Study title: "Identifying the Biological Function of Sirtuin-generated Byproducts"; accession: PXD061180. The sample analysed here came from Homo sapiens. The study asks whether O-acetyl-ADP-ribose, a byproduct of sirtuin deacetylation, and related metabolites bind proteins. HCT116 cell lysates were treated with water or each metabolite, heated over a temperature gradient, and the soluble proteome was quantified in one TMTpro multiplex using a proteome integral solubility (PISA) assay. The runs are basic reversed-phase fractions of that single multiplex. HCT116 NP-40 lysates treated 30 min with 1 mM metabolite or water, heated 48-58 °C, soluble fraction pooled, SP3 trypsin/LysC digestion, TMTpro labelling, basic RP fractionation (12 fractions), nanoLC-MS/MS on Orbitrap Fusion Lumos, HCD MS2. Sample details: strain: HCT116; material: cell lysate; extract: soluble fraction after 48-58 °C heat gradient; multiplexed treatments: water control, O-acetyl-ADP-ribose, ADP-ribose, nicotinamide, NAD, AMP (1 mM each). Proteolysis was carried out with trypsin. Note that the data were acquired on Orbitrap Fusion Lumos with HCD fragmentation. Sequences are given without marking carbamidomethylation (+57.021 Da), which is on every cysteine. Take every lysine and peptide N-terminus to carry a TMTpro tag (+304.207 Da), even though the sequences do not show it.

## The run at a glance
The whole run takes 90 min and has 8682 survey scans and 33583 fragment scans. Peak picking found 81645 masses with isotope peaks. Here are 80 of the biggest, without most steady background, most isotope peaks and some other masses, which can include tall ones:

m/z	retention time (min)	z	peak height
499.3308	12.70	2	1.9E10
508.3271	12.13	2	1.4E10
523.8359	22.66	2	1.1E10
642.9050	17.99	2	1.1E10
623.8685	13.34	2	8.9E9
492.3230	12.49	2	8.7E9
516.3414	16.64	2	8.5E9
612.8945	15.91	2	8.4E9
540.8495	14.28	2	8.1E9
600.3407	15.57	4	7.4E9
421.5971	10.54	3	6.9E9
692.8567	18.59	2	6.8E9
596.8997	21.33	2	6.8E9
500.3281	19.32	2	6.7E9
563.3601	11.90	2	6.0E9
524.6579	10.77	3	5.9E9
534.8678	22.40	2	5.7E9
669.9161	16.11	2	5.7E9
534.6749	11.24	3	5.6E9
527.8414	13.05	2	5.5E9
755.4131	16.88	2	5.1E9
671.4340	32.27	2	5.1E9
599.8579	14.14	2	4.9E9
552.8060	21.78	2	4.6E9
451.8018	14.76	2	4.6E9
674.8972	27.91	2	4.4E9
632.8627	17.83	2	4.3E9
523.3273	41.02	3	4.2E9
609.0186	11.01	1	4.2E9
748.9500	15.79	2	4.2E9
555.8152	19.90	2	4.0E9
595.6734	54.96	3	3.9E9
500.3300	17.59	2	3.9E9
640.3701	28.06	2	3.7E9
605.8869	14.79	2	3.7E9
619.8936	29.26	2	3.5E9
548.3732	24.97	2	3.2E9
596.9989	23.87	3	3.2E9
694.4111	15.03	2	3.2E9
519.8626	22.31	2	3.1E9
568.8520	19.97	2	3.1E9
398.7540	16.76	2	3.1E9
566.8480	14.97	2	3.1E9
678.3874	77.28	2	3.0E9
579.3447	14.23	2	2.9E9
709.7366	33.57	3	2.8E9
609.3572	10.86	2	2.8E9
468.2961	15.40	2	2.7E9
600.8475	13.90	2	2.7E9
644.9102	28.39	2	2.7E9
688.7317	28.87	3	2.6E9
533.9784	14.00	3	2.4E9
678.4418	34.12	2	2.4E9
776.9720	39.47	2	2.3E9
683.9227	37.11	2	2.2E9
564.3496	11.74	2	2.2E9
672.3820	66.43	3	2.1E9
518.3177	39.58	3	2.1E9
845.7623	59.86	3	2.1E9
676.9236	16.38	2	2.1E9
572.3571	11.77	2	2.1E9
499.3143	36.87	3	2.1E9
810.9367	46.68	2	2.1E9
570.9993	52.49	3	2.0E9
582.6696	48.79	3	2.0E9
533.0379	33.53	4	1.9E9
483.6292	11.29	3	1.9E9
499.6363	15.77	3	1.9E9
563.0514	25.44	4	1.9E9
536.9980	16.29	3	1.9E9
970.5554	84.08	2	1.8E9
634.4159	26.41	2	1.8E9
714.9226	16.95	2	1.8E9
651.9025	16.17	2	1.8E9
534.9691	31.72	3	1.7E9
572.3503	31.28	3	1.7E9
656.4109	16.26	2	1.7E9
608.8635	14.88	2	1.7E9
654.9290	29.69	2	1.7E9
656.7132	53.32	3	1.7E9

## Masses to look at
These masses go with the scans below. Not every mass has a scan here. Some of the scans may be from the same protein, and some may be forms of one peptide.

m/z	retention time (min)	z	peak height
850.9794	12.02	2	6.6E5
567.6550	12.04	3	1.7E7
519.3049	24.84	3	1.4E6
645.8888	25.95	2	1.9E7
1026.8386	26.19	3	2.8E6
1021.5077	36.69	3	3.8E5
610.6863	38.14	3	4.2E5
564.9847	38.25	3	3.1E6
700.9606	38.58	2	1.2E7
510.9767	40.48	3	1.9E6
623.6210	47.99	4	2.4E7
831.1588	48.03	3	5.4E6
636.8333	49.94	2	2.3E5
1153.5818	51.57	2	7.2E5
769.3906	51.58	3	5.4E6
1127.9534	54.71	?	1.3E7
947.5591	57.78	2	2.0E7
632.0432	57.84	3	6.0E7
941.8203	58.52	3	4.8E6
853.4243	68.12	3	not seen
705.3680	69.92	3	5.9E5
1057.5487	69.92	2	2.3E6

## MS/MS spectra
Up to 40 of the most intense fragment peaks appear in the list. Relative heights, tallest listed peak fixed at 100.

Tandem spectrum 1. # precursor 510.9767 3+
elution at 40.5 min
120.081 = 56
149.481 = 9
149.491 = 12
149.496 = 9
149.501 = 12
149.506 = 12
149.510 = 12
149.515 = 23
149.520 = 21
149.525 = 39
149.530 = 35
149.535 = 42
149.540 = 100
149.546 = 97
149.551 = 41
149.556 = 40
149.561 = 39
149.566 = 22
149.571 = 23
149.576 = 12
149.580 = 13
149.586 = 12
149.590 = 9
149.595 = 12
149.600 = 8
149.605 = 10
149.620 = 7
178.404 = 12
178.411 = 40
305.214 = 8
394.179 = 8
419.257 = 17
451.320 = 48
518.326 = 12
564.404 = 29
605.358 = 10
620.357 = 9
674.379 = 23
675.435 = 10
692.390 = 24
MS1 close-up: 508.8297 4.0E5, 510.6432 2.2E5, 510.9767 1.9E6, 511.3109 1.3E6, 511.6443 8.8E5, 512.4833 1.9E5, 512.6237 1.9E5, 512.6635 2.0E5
Fragment assignments:
imm. F: 120.081
whole tag: 305.214
b1: 419.257
y1: 451.320
b2: 518.326
y2: 564.404
b3: 605.358
b4-H2O: 674.379
y3-NH3: 675.435
b4: 692.390
Peptide: NVSSFQLK - confident, 99%
From: SWI/SNF-related matrix-associated actin-dependent regulator of chromatin subfamily A member 1 (SMARCA1, P28370)

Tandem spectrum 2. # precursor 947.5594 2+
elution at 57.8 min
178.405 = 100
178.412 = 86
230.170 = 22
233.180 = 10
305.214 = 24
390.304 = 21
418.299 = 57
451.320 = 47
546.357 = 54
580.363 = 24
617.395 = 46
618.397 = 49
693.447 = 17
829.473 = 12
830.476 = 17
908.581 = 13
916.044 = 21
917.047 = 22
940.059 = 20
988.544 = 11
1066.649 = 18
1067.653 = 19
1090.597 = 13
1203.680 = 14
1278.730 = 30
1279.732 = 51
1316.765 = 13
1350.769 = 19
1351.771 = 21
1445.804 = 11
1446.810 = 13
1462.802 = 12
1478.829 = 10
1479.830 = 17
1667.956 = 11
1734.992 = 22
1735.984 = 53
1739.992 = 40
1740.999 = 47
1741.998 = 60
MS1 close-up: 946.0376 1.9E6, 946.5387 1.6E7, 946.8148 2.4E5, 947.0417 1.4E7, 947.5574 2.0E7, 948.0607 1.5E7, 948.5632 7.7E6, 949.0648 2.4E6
Fragment assignments:
whole tag: 305.214
a1: 390.304
b1: 418.299
y1: 451.320
b2: 546.357
y2: 580.363
b3: 617.395
y3: 693.447
b5: 829.473
Peptide: LQAPDSATLLEK - confident, 99%
From: PHD finger protein 23 (PHF23, Q9BUL5)

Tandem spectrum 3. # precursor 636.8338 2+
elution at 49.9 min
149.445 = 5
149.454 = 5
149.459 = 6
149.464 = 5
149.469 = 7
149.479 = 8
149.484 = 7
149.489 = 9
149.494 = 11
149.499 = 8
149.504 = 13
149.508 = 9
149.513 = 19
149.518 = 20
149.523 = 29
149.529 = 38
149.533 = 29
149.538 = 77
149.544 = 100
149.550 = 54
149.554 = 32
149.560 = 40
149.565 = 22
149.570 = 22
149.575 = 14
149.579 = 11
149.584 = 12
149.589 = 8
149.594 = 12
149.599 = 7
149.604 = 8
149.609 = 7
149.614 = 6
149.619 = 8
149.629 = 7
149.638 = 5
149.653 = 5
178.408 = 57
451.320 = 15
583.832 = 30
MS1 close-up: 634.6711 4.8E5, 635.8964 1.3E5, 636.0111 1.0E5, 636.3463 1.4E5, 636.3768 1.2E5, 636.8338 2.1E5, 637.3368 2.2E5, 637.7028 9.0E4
Fragment assignments: none
Peptide: none found

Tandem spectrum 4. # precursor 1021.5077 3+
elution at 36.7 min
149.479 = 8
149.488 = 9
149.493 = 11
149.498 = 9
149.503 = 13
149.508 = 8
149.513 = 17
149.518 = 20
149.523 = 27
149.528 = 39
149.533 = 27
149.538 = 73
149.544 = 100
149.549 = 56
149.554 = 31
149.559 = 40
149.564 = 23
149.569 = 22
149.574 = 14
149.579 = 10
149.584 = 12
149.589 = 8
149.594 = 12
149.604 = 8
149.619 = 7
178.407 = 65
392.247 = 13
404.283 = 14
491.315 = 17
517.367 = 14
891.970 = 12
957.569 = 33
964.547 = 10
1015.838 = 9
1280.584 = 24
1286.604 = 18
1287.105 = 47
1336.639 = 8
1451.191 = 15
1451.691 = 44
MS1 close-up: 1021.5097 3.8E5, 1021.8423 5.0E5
Fragment assignments:
b1: 392.247
b2: 491.315
b14^2: 891.970
precursor-NH3^3: 1015.838
y13: 1280.584
y25^2: 1286.604
y25^2 13C: 1287.105
Peptide: SVPQSGPTVRPQEDAWASPGAYGMGGR - possible, 60%
From: BAG family molecular chaperone regulator 4 (BAG4, O95429), if the peptide is right

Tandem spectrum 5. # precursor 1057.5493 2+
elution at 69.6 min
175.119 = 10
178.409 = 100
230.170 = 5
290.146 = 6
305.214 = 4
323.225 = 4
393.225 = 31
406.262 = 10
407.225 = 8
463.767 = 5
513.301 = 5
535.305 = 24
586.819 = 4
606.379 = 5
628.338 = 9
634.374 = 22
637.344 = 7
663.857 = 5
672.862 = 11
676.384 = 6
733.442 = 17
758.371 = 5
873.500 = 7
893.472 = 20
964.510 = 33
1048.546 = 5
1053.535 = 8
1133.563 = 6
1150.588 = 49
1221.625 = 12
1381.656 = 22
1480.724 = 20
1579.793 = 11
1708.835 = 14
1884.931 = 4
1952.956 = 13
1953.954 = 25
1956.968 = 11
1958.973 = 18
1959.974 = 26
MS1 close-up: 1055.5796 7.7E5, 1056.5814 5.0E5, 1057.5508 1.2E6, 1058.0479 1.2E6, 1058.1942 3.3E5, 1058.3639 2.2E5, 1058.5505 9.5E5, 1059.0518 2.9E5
Fragment assignments:
y1: 175.119
whole tag: 305.214
y3: 393.225
b1: 406.262
b2: 535.305
a3: 606.379
b3: 634.374
b4: 733.442
b5: 893.472
b6: 964.510
precursor-H2O^2: 1048.546
y9: 1053.535
y10-NH3: 1133.563
y10: 1150.588
y11: 1221.625
y12: 1381.656
y13: 1480.724
y14: 1579.793
y15: 1708.835
Peptide: TEVVCAPPTAYIDFAR - confident, 99%
From: Triosephosphate isomerase (TPI1, P60174)

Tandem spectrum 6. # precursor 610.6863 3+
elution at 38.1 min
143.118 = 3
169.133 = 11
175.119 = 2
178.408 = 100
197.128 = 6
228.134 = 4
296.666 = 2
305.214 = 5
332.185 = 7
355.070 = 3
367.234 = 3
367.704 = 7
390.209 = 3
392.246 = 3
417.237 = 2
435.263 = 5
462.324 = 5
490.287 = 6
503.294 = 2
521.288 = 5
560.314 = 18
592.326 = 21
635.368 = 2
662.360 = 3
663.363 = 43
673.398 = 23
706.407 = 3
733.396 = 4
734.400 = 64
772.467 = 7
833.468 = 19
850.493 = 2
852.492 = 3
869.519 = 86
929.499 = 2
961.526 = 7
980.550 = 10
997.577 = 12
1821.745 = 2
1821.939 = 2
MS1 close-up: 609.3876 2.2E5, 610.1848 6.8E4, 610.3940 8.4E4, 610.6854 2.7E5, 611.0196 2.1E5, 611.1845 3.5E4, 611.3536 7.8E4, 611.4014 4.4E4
Fragment assignments:
internal PV-CO: 169.133
y1: 175.119
internal PV: 197.128
internal VQ: 228.134
whole tag: 305.214
internal PVIG: 367.234
y3: 390.209
b1: 392.246
y8^2: 435.263
y9-H2O^2: 490.287
y4: 503.294
b2: 521.288
y5: 560.314
b3: 592.326
a4: 635.368
b4: 663.363
y6: 673.398
a5: 706.407
b5: 734.400
y7: 772.467
b6: 833.468
y8-NH3: 852.492
y8: 869.519
b7: 961.526
y9-NH3: 980.550
y9: 997.577
Peptide: SEAAAVQPVIGISQR - confident, 99%
From: Phosphoinositide-3-kinase-interacting protein 1 (PIK3IP1, Q96FE7)

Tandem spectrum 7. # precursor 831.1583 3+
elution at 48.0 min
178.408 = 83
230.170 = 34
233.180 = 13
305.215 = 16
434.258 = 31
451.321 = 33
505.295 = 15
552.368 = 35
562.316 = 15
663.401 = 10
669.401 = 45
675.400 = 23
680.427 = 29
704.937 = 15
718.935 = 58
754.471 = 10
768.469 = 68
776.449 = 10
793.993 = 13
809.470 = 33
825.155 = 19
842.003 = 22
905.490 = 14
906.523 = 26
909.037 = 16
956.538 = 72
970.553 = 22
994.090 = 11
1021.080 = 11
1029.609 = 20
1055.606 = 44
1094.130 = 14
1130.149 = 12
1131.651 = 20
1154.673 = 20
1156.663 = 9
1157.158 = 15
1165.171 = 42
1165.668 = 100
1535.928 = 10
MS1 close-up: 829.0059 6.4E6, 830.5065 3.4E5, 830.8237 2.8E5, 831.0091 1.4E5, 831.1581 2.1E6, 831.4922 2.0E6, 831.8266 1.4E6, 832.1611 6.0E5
Fragment assignments:
whole tag: 305.215
b1: 434.258
y1: 451.321
b2: 505.295
y2: 552.368
b3: 562.316
y3-NH3: 663.401
b7^2: 669.401
b4: 675.400
y3: 680.427
b8^2: 718.935
b9^2: 768.469
b5: 776.449
y8^2: 793.993
y4: 809.470
precursor-H2O^3: 825.155
b10^2: 842.003
b6: 905.490
b11^2: 906.523
y10^2: 909.037
y5: 956.538
b12^2: 970.553
y12^2: 994.090
b13^2: 1021.080
y13^2: 1029.609
y6: 1055.606
y7: 1154.673
b9: 1535.928
Peptide: EAGITEKVVFEQTK - confident, 99%
From: Triosephosphate isomerase (TPI1, P60174)

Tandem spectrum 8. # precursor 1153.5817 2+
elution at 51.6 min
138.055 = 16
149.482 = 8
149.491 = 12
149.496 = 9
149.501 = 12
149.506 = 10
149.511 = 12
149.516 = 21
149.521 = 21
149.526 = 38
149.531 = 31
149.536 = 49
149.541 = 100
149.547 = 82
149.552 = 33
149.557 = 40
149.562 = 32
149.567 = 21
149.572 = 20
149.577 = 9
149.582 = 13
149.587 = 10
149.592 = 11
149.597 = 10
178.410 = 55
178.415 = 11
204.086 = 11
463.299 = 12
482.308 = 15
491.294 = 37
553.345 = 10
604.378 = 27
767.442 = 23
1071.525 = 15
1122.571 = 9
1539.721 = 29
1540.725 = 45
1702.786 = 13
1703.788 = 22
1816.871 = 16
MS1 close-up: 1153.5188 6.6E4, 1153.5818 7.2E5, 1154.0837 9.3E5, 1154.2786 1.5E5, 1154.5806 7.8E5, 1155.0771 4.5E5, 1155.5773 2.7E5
Fragment assignments:
a1: 463.299
y4: 482.308
b1: 491.294
y5: 553.345
b2: 604.378
b3: 767.442
y9: 1071.525
y13: 1539.721
y13 13C: 1540.725
y14: 1702.786
y14 13C: 1703.788
Peptide: WIYPQQDCQTEAPPLR - probable, 90%
From: BAG family molecular chaperone regulator 4 (BAG4, O95429)

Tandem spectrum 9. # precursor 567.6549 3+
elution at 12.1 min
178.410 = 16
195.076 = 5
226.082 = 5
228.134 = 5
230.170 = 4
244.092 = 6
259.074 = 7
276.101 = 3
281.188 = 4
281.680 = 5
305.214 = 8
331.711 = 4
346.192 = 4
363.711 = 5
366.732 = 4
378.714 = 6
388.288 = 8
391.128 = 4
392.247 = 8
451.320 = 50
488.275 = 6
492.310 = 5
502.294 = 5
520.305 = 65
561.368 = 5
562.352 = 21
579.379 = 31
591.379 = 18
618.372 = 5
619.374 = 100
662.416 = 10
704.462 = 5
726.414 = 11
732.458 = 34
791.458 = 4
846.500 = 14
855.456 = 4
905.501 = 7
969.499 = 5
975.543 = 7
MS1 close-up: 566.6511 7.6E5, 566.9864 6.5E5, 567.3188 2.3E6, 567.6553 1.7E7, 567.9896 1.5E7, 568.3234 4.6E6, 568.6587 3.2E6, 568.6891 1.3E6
Fragment assignments:
internal NE-H2O: 226.082
internal QV: 228.134
internal NE: 244.092
internal M[Oxidation]Q: 276.101
y2-NH3^2: 281.680
whole tag: 305.214
y3-CH4SO^2: 331.711
y3^2: 363.711
internal NEM[Oxidation]: 391.128
b1: 392.247
y1: 451.320
a2: 492.310
b2-H2O: 502.294
b2: 520.305
y2-H2O: 561.368
y2-NH3: 562.352
y2: 579.379
a3: 591.379
b3: 619.374
y3-CH4SO: 662.416
a4: 704.462
y3: 726.414
b4: 732.458
y4-CH4SO: 791.458
b5: 846.500
y4: 855.456
y5-CH4SO: 905.501
y5: 969.499
b6: 975.543
Peptide: SQVINEM[Oxidation]QK - confident, 99%
From: Autophagy protein 5 (ATG5, Q9H1Y0)

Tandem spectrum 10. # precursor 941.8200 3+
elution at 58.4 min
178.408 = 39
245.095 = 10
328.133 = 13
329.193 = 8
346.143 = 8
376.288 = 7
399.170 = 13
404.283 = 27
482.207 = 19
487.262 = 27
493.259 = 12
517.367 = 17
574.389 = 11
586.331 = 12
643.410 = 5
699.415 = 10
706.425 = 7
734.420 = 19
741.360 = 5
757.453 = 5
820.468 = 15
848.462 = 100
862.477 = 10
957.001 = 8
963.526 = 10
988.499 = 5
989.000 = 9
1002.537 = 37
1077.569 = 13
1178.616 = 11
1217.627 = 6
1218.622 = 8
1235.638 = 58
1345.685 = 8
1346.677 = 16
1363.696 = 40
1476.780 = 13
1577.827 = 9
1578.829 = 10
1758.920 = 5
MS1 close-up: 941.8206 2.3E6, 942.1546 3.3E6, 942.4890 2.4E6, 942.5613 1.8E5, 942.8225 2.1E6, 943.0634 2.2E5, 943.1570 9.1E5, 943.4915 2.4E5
Fragment assignments:
internal PM[Oxidation]: 245.095
internal PM[Oxidation]T-H2O: 328.133
y3: 329.193
internal PM[Oxidation]T: 346.143
a1: 376.288
internal PGPM[Oxidation]: 399.170
b1: 404.283
y5: 487.262
b2: 517.367
b3: 574.389
y6: 586.331
y7: 699.415
a4: 706.425
b4: 734.420
a5: 820.468
b5: 848.462
y8: 862.477
y9: 963.526
y19^2: 988.499
y19^2 13C: 989.000
b7: 1002.537
y10: 1077.569
y11: 1178.616
y12-H2O: 1217.627
y12-NH3: 1218.622
y12: 1235.638
y13-H2O: 1345.685
y13-NH3: 1346.677
y13: 1363.696
y14: 1476.780
y15: 1577.827
y15 13C: 1578.829
Peptide: VLGCNPGPM[Oxidation]TLQGTNTYLVGTGPR - confident, 99%
From: Endoribonuclease LACTB2 (LACTB2, Q53H82)

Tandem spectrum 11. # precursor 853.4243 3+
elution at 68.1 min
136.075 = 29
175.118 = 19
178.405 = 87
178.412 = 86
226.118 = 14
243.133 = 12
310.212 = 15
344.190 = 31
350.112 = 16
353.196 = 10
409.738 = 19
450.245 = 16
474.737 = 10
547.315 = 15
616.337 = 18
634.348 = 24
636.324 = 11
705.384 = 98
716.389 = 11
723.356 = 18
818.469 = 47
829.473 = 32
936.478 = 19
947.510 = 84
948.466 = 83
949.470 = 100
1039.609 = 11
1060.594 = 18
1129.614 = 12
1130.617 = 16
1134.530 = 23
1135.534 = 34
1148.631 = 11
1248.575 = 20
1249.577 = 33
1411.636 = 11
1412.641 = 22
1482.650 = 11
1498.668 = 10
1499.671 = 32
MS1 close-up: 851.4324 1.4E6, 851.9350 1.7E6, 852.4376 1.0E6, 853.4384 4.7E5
Fragment assignments:
imm. Y: 136.075
y1: 175.118
internal PQ: 226.118
internal LE: 243.133
y3: 450.245
y7^2: 474.737
b3: 547.315
b4-H2O: 616.337
b4: 634.348
y4: 636.324
b5: 705.384
y5: 723.356
b6: 818.469
b7: 947.510
y7: 948.466
y7 13C: 949.470
b8: 1060.594
b9-H2O: 1129.614
b9-H2O 13C: 1130.617
y9: 1134.530
y10: 1248.575
y11: 1411.636
y12: 1498.668
Peptide: NGASALEISYNGEPQSWFQR - confident, 99%
From: DNA (cytosine-5)-methyltransferase 1 (DNMT1, P26358)

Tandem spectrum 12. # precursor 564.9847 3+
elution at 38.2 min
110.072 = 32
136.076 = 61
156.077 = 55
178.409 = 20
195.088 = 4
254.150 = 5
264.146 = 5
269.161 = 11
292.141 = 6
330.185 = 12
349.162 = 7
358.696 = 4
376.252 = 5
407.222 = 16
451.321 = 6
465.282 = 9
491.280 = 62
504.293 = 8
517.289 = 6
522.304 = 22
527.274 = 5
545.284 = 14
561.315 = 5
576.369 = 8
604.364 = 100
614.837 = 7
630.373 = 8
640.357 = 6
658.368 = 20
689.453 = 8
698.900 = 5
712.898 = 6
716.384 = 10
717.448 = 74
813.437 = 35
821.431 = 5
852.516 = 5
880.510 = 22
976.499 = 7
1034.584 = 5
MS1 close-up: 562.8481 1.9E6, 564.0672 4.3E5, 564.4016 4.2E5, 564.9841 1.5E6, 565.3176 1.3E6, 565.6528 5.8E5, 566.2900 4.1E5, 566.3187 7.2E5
Fragment assignments:
imm. H: 110.072
imm. Y: 136.076
y1: 156.077
internal GH: 195.088
internal GPV: 254.150
y2: 269.161
internal PGH: 292.141
y6^2: 330.185
internal PGHG: 349.162
y7^2: 358.696
b1: 376.252
y8^2: 407.222
y4: 465.282
b2: 491.280
y5: 522.304
internal PGHGPV: 545.284
a3: 576.369
b3: 604.364
b9^2: 614.837
a4: 689.453
b11^2: 712.898
y7: 716.384
b4: 717.448
y8: 813.437
a5: 852.516
b5: 880.510
y9: 976.499
b7: 1034.584
Peptide: ADIIYPGHGPVIH - confident, 99%
From: Endoribonuclease LACTB2 (LACTB2, Q53H82)

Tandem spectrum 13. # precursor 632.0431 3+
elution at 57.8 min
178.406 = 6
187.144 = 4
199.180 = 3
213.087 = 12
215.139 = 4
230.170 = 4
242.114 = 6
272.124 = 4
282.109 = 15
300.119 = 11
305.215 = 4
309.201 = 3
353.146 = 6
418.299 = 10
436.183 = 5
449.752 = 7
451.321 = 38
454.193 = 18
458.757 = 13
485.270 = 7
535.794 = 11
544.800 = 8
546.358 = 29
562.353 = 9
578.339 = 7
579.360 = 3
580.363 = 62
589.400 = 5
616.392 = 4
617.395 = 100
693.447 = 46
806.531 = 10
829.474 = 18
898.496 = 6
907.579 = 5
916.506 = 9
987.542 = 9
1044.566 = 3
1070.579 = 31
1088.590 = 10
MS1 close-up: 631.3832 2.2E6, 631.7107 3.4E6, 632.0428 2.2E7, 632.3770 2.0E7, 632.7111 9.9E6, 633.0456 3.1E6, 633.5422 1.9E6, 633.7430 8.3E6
Same neutral mass as scan 2, at another charge and at about the same time. The peaks in common include that scan's b1, b2, b3, b5, y1, y2 and y3.
Fragment assignments:
internal TL-CO: 187.144
internal PD: 213.087
internal TL: 215.139
internal PDS-H2O: 282.109
internal PDS: 300.119
whole tag: 305.215
b1: 418.299
y1: 451.321
b2: 546.358
y2-H2O: 562.353
y2: 580.363
a3: 589.400
b3: 617.395
y3: 693.447
y4: 806.531
b5: 829.474
b6-H2O: 898.496
y5: 907.579
b6: 916.506
b7: 987.542
b8-H2O: 1070.579
b8: 1088.590
Peptide: LQAPDSATLLEK - confident, 99%
From: PHD finger protein 23 (PHF23, Q9BUL5)

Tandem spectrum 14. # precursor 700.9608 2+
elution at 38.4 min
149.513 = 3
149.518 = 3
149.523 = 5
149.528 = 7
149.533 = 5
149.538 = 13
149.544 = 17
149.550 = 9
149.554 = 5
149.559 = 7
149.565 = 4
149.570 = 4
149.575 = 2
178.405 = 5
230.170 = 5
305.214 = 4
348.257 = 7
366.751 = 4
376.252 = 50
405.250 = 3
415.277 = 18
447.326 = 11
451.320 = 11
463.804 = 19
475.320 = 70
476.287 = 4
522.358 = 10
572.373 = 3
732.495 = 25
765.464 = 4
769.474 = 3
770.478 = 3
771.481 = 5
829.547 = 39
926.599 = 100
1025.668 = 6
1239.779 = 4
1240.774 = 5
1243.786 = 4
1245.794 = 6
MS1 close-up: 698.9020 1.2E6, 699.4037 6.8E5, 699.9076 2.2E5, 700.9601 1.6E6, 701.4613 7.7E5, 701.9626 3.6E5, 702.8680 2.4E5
Fragment assignments:
whole tag: 305.214
a1: 348.257
y4^2: 366.751
b1: 376.252
internal PPPL: 405.250
y5^2: 415.277
a2: 447.326
y1: 451.320
y6^2: 463.804
b2: 475.320
internal PPPLA: 476.287
y2: 522.358
b3: 572.373
y4: 732.495
y5: 829.547
y6: 926.599
y7: 1025.668
Peptide: AVPPPLAK - confident, 99%
From: DNA (cytosine-5)-methyltransferase 1 (DNMT1, P26358)

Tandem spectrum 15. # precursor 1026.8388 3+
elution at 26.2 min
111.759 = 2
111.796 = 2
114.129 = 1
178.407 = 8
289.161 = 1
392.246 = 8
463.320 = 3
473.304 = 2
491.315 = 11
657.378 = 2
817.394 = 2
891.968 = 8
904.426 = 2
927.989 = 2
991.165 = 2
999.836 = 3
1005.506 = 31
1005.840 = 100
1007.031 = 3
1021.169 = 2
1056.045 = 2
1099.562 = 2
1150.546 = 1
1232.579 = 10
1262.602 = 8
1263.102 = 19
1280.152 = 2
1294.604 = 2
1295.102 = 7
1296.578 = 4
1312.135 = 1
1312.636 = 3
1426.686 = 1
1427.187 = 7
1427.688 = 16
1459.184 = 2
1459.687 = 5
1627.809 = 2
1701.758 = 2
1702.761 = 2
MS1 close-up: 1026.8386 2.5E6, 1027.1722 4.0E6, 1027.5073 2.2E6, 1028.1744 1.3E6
Fragment assignments:
y3: 289.161
b1: 392.246
a2: 463.320
b2-H2O: 473.304
b2: 491.315
b10^2: 657.378
y9-CH4SO: 817.394
b14^2: 891.968
y10-CH4SO: 904.426
precursor-CH4SO^3: 1005.506
precursor-CH4SO^3 13C: 1005.840
precursor-NH3^3: 1021.169
b17^2: 1056.045
b18^2: 1099.562
y13-CH4SO: 1232.579
y25-CH4SO^2: 1262.602
y25-CH4SO^2 13C: 1263.102
y25^2: 1294.604
y13: 1296.578
y17-CH4SO: 1701.758
y17-CH4SO 13C: 1702.761
Peptide: SVPQSGPTVRPQEDAWASPGAYGM[Oxidation]GGR - probable, 90%
From: BAG family molecular chaperone regulator 4 (BAG4, O95429)

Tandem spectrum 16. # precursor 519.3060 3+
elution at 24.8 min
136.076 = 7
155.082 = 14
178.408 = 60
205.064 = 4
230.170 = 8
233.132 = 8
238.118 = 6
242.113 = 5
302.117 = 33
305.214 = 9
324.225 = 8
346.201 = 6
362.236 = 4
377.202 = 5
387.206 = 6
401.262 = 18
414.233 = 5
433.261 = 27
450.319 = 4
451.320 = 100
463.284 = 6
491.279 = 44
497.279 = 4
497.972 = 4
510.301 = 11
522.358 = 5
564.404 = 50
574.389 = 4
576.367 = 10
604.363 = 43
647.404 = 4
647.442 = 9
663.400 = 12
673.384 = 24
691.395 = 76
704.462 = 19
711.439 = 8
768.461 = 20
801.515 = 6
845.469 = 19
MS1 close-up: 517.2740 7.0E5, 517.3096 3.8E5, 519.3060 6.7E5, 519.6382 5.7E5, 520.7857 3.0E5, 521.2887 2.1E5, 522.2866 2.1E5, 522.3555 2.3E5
Fragment assignments:
internal PG: 155.082
internal GM[Oxidation]: 205.064
internal SPG: 242.113
internal PGM[Oxidation]: 302.117
whole tag: 305.214
b1: 362.236
y5-CH4SO^2: 401.262
y5^2: 433.261
y1: 451.320
a2: 463.284
b2: 491.279
precursor-CH4SO^3: 497.972
y2: 564.404
a3: 576.367
b3: 604.363
y3-CH4SO: 647.442
a4: 663.400
b4-H2O: 673.384
b4: 691.395
y4-CH4SO: 704.462
y3: 711.439
y4: 768.461
y5-CH4SO: 801.515
b6: 845.469
Peptide: GEISPGM[Oxidation]IK - confident, 99%
From: Triosephosphate isomerase (TPI1, P60174)

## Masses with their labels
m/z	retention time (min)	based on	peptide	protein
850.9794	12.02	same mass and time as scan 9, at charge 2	SQVINEM[Oxidation]QK	ATG5
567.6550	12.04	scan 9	SQVINEM[Oxidation]QK	ATG5
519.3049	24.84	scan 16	GEISPGM[Oxidation]IK	TPI1
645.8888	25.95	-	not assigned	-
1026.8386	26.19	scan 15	SVPQSGPTVRPQEDAWASPGAYGM[Oxidation]GGR	BAG4
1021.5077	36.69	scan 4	SVPQSGPTVRPQEDAWASPGAYGMGGR (uncertain)	BAG4, if the peptide is right
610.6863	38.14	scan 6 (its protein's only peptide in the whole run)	SEAAAVQPVIGISQR	PIK3IP1 (rests on one peptide)
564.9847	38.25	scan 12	ADIIYPGHGPVIH	LACTB2
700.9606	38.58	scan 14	AVPPPLAK	DNMT1
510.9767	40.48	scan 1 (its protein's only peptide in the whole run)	NVSSFQLK	SMARCA1 (rests on one peptide)
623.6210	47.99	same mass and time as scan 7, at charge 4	EAGITEKVVFEQTK	TPI1
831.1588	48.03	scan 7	EAGITEKVVFEQTK	TPI1
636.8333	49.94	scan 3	not assigned	-
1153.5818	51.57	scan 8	WIYPQQDCQTEAPPLR	BAG4
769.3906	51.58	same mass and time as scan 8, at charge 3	WIYPQQDCQTEAPPLR	BAG4
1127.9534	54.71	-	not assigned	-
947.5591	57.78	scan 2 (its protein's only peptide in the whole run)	LQAPDSATLLEK	PHF23 (rests on one peptide)
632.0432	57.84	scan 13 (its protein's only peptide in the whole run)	LQAPDSATLLEK	PHF23 (rests on one peptide)
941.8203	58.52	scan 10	VLGCNPGPM[Oxidation]TLQGTNTYLVGTGPR	LACTB2
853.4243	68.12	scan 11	NGASALEISYNGEPQSWFQR	DNMT1
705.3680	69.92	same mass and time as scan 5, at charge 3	TEVVCAPPTAYIDFAR	TPI1
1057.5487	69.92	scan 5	TEVVCAPPTAYIDFAR	TPI1

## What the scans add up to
- Scans 5, 7 and 16: 3 peptides of Triosephosphate isomerase (TPI1, P60174). These scans cover residues 38-53, 77-85 and 136-149 of its 249 residues.
- Scans 8 and 15: 2 peptides of BAG family molecular chaperone regulator 4 (BAG4, O95429). These scans cover residues 186-201 and 228-254 of its 457 residues. Scan 4 may belong here too.
- Scans 10 and 12: 2 peptides of Endoribonuclease LACTB2 (LACTB2, Q53H82). These scans cover residues 18-41 and 192-204 of its 288 residues.
- Scans 11 and 14: 2 peptides of DNA (cytosine-5)-methyltransferase 1 (DNMT1, P26358). These scans cover residues 1379-1398 and 1579-1586 of its 1616 residues.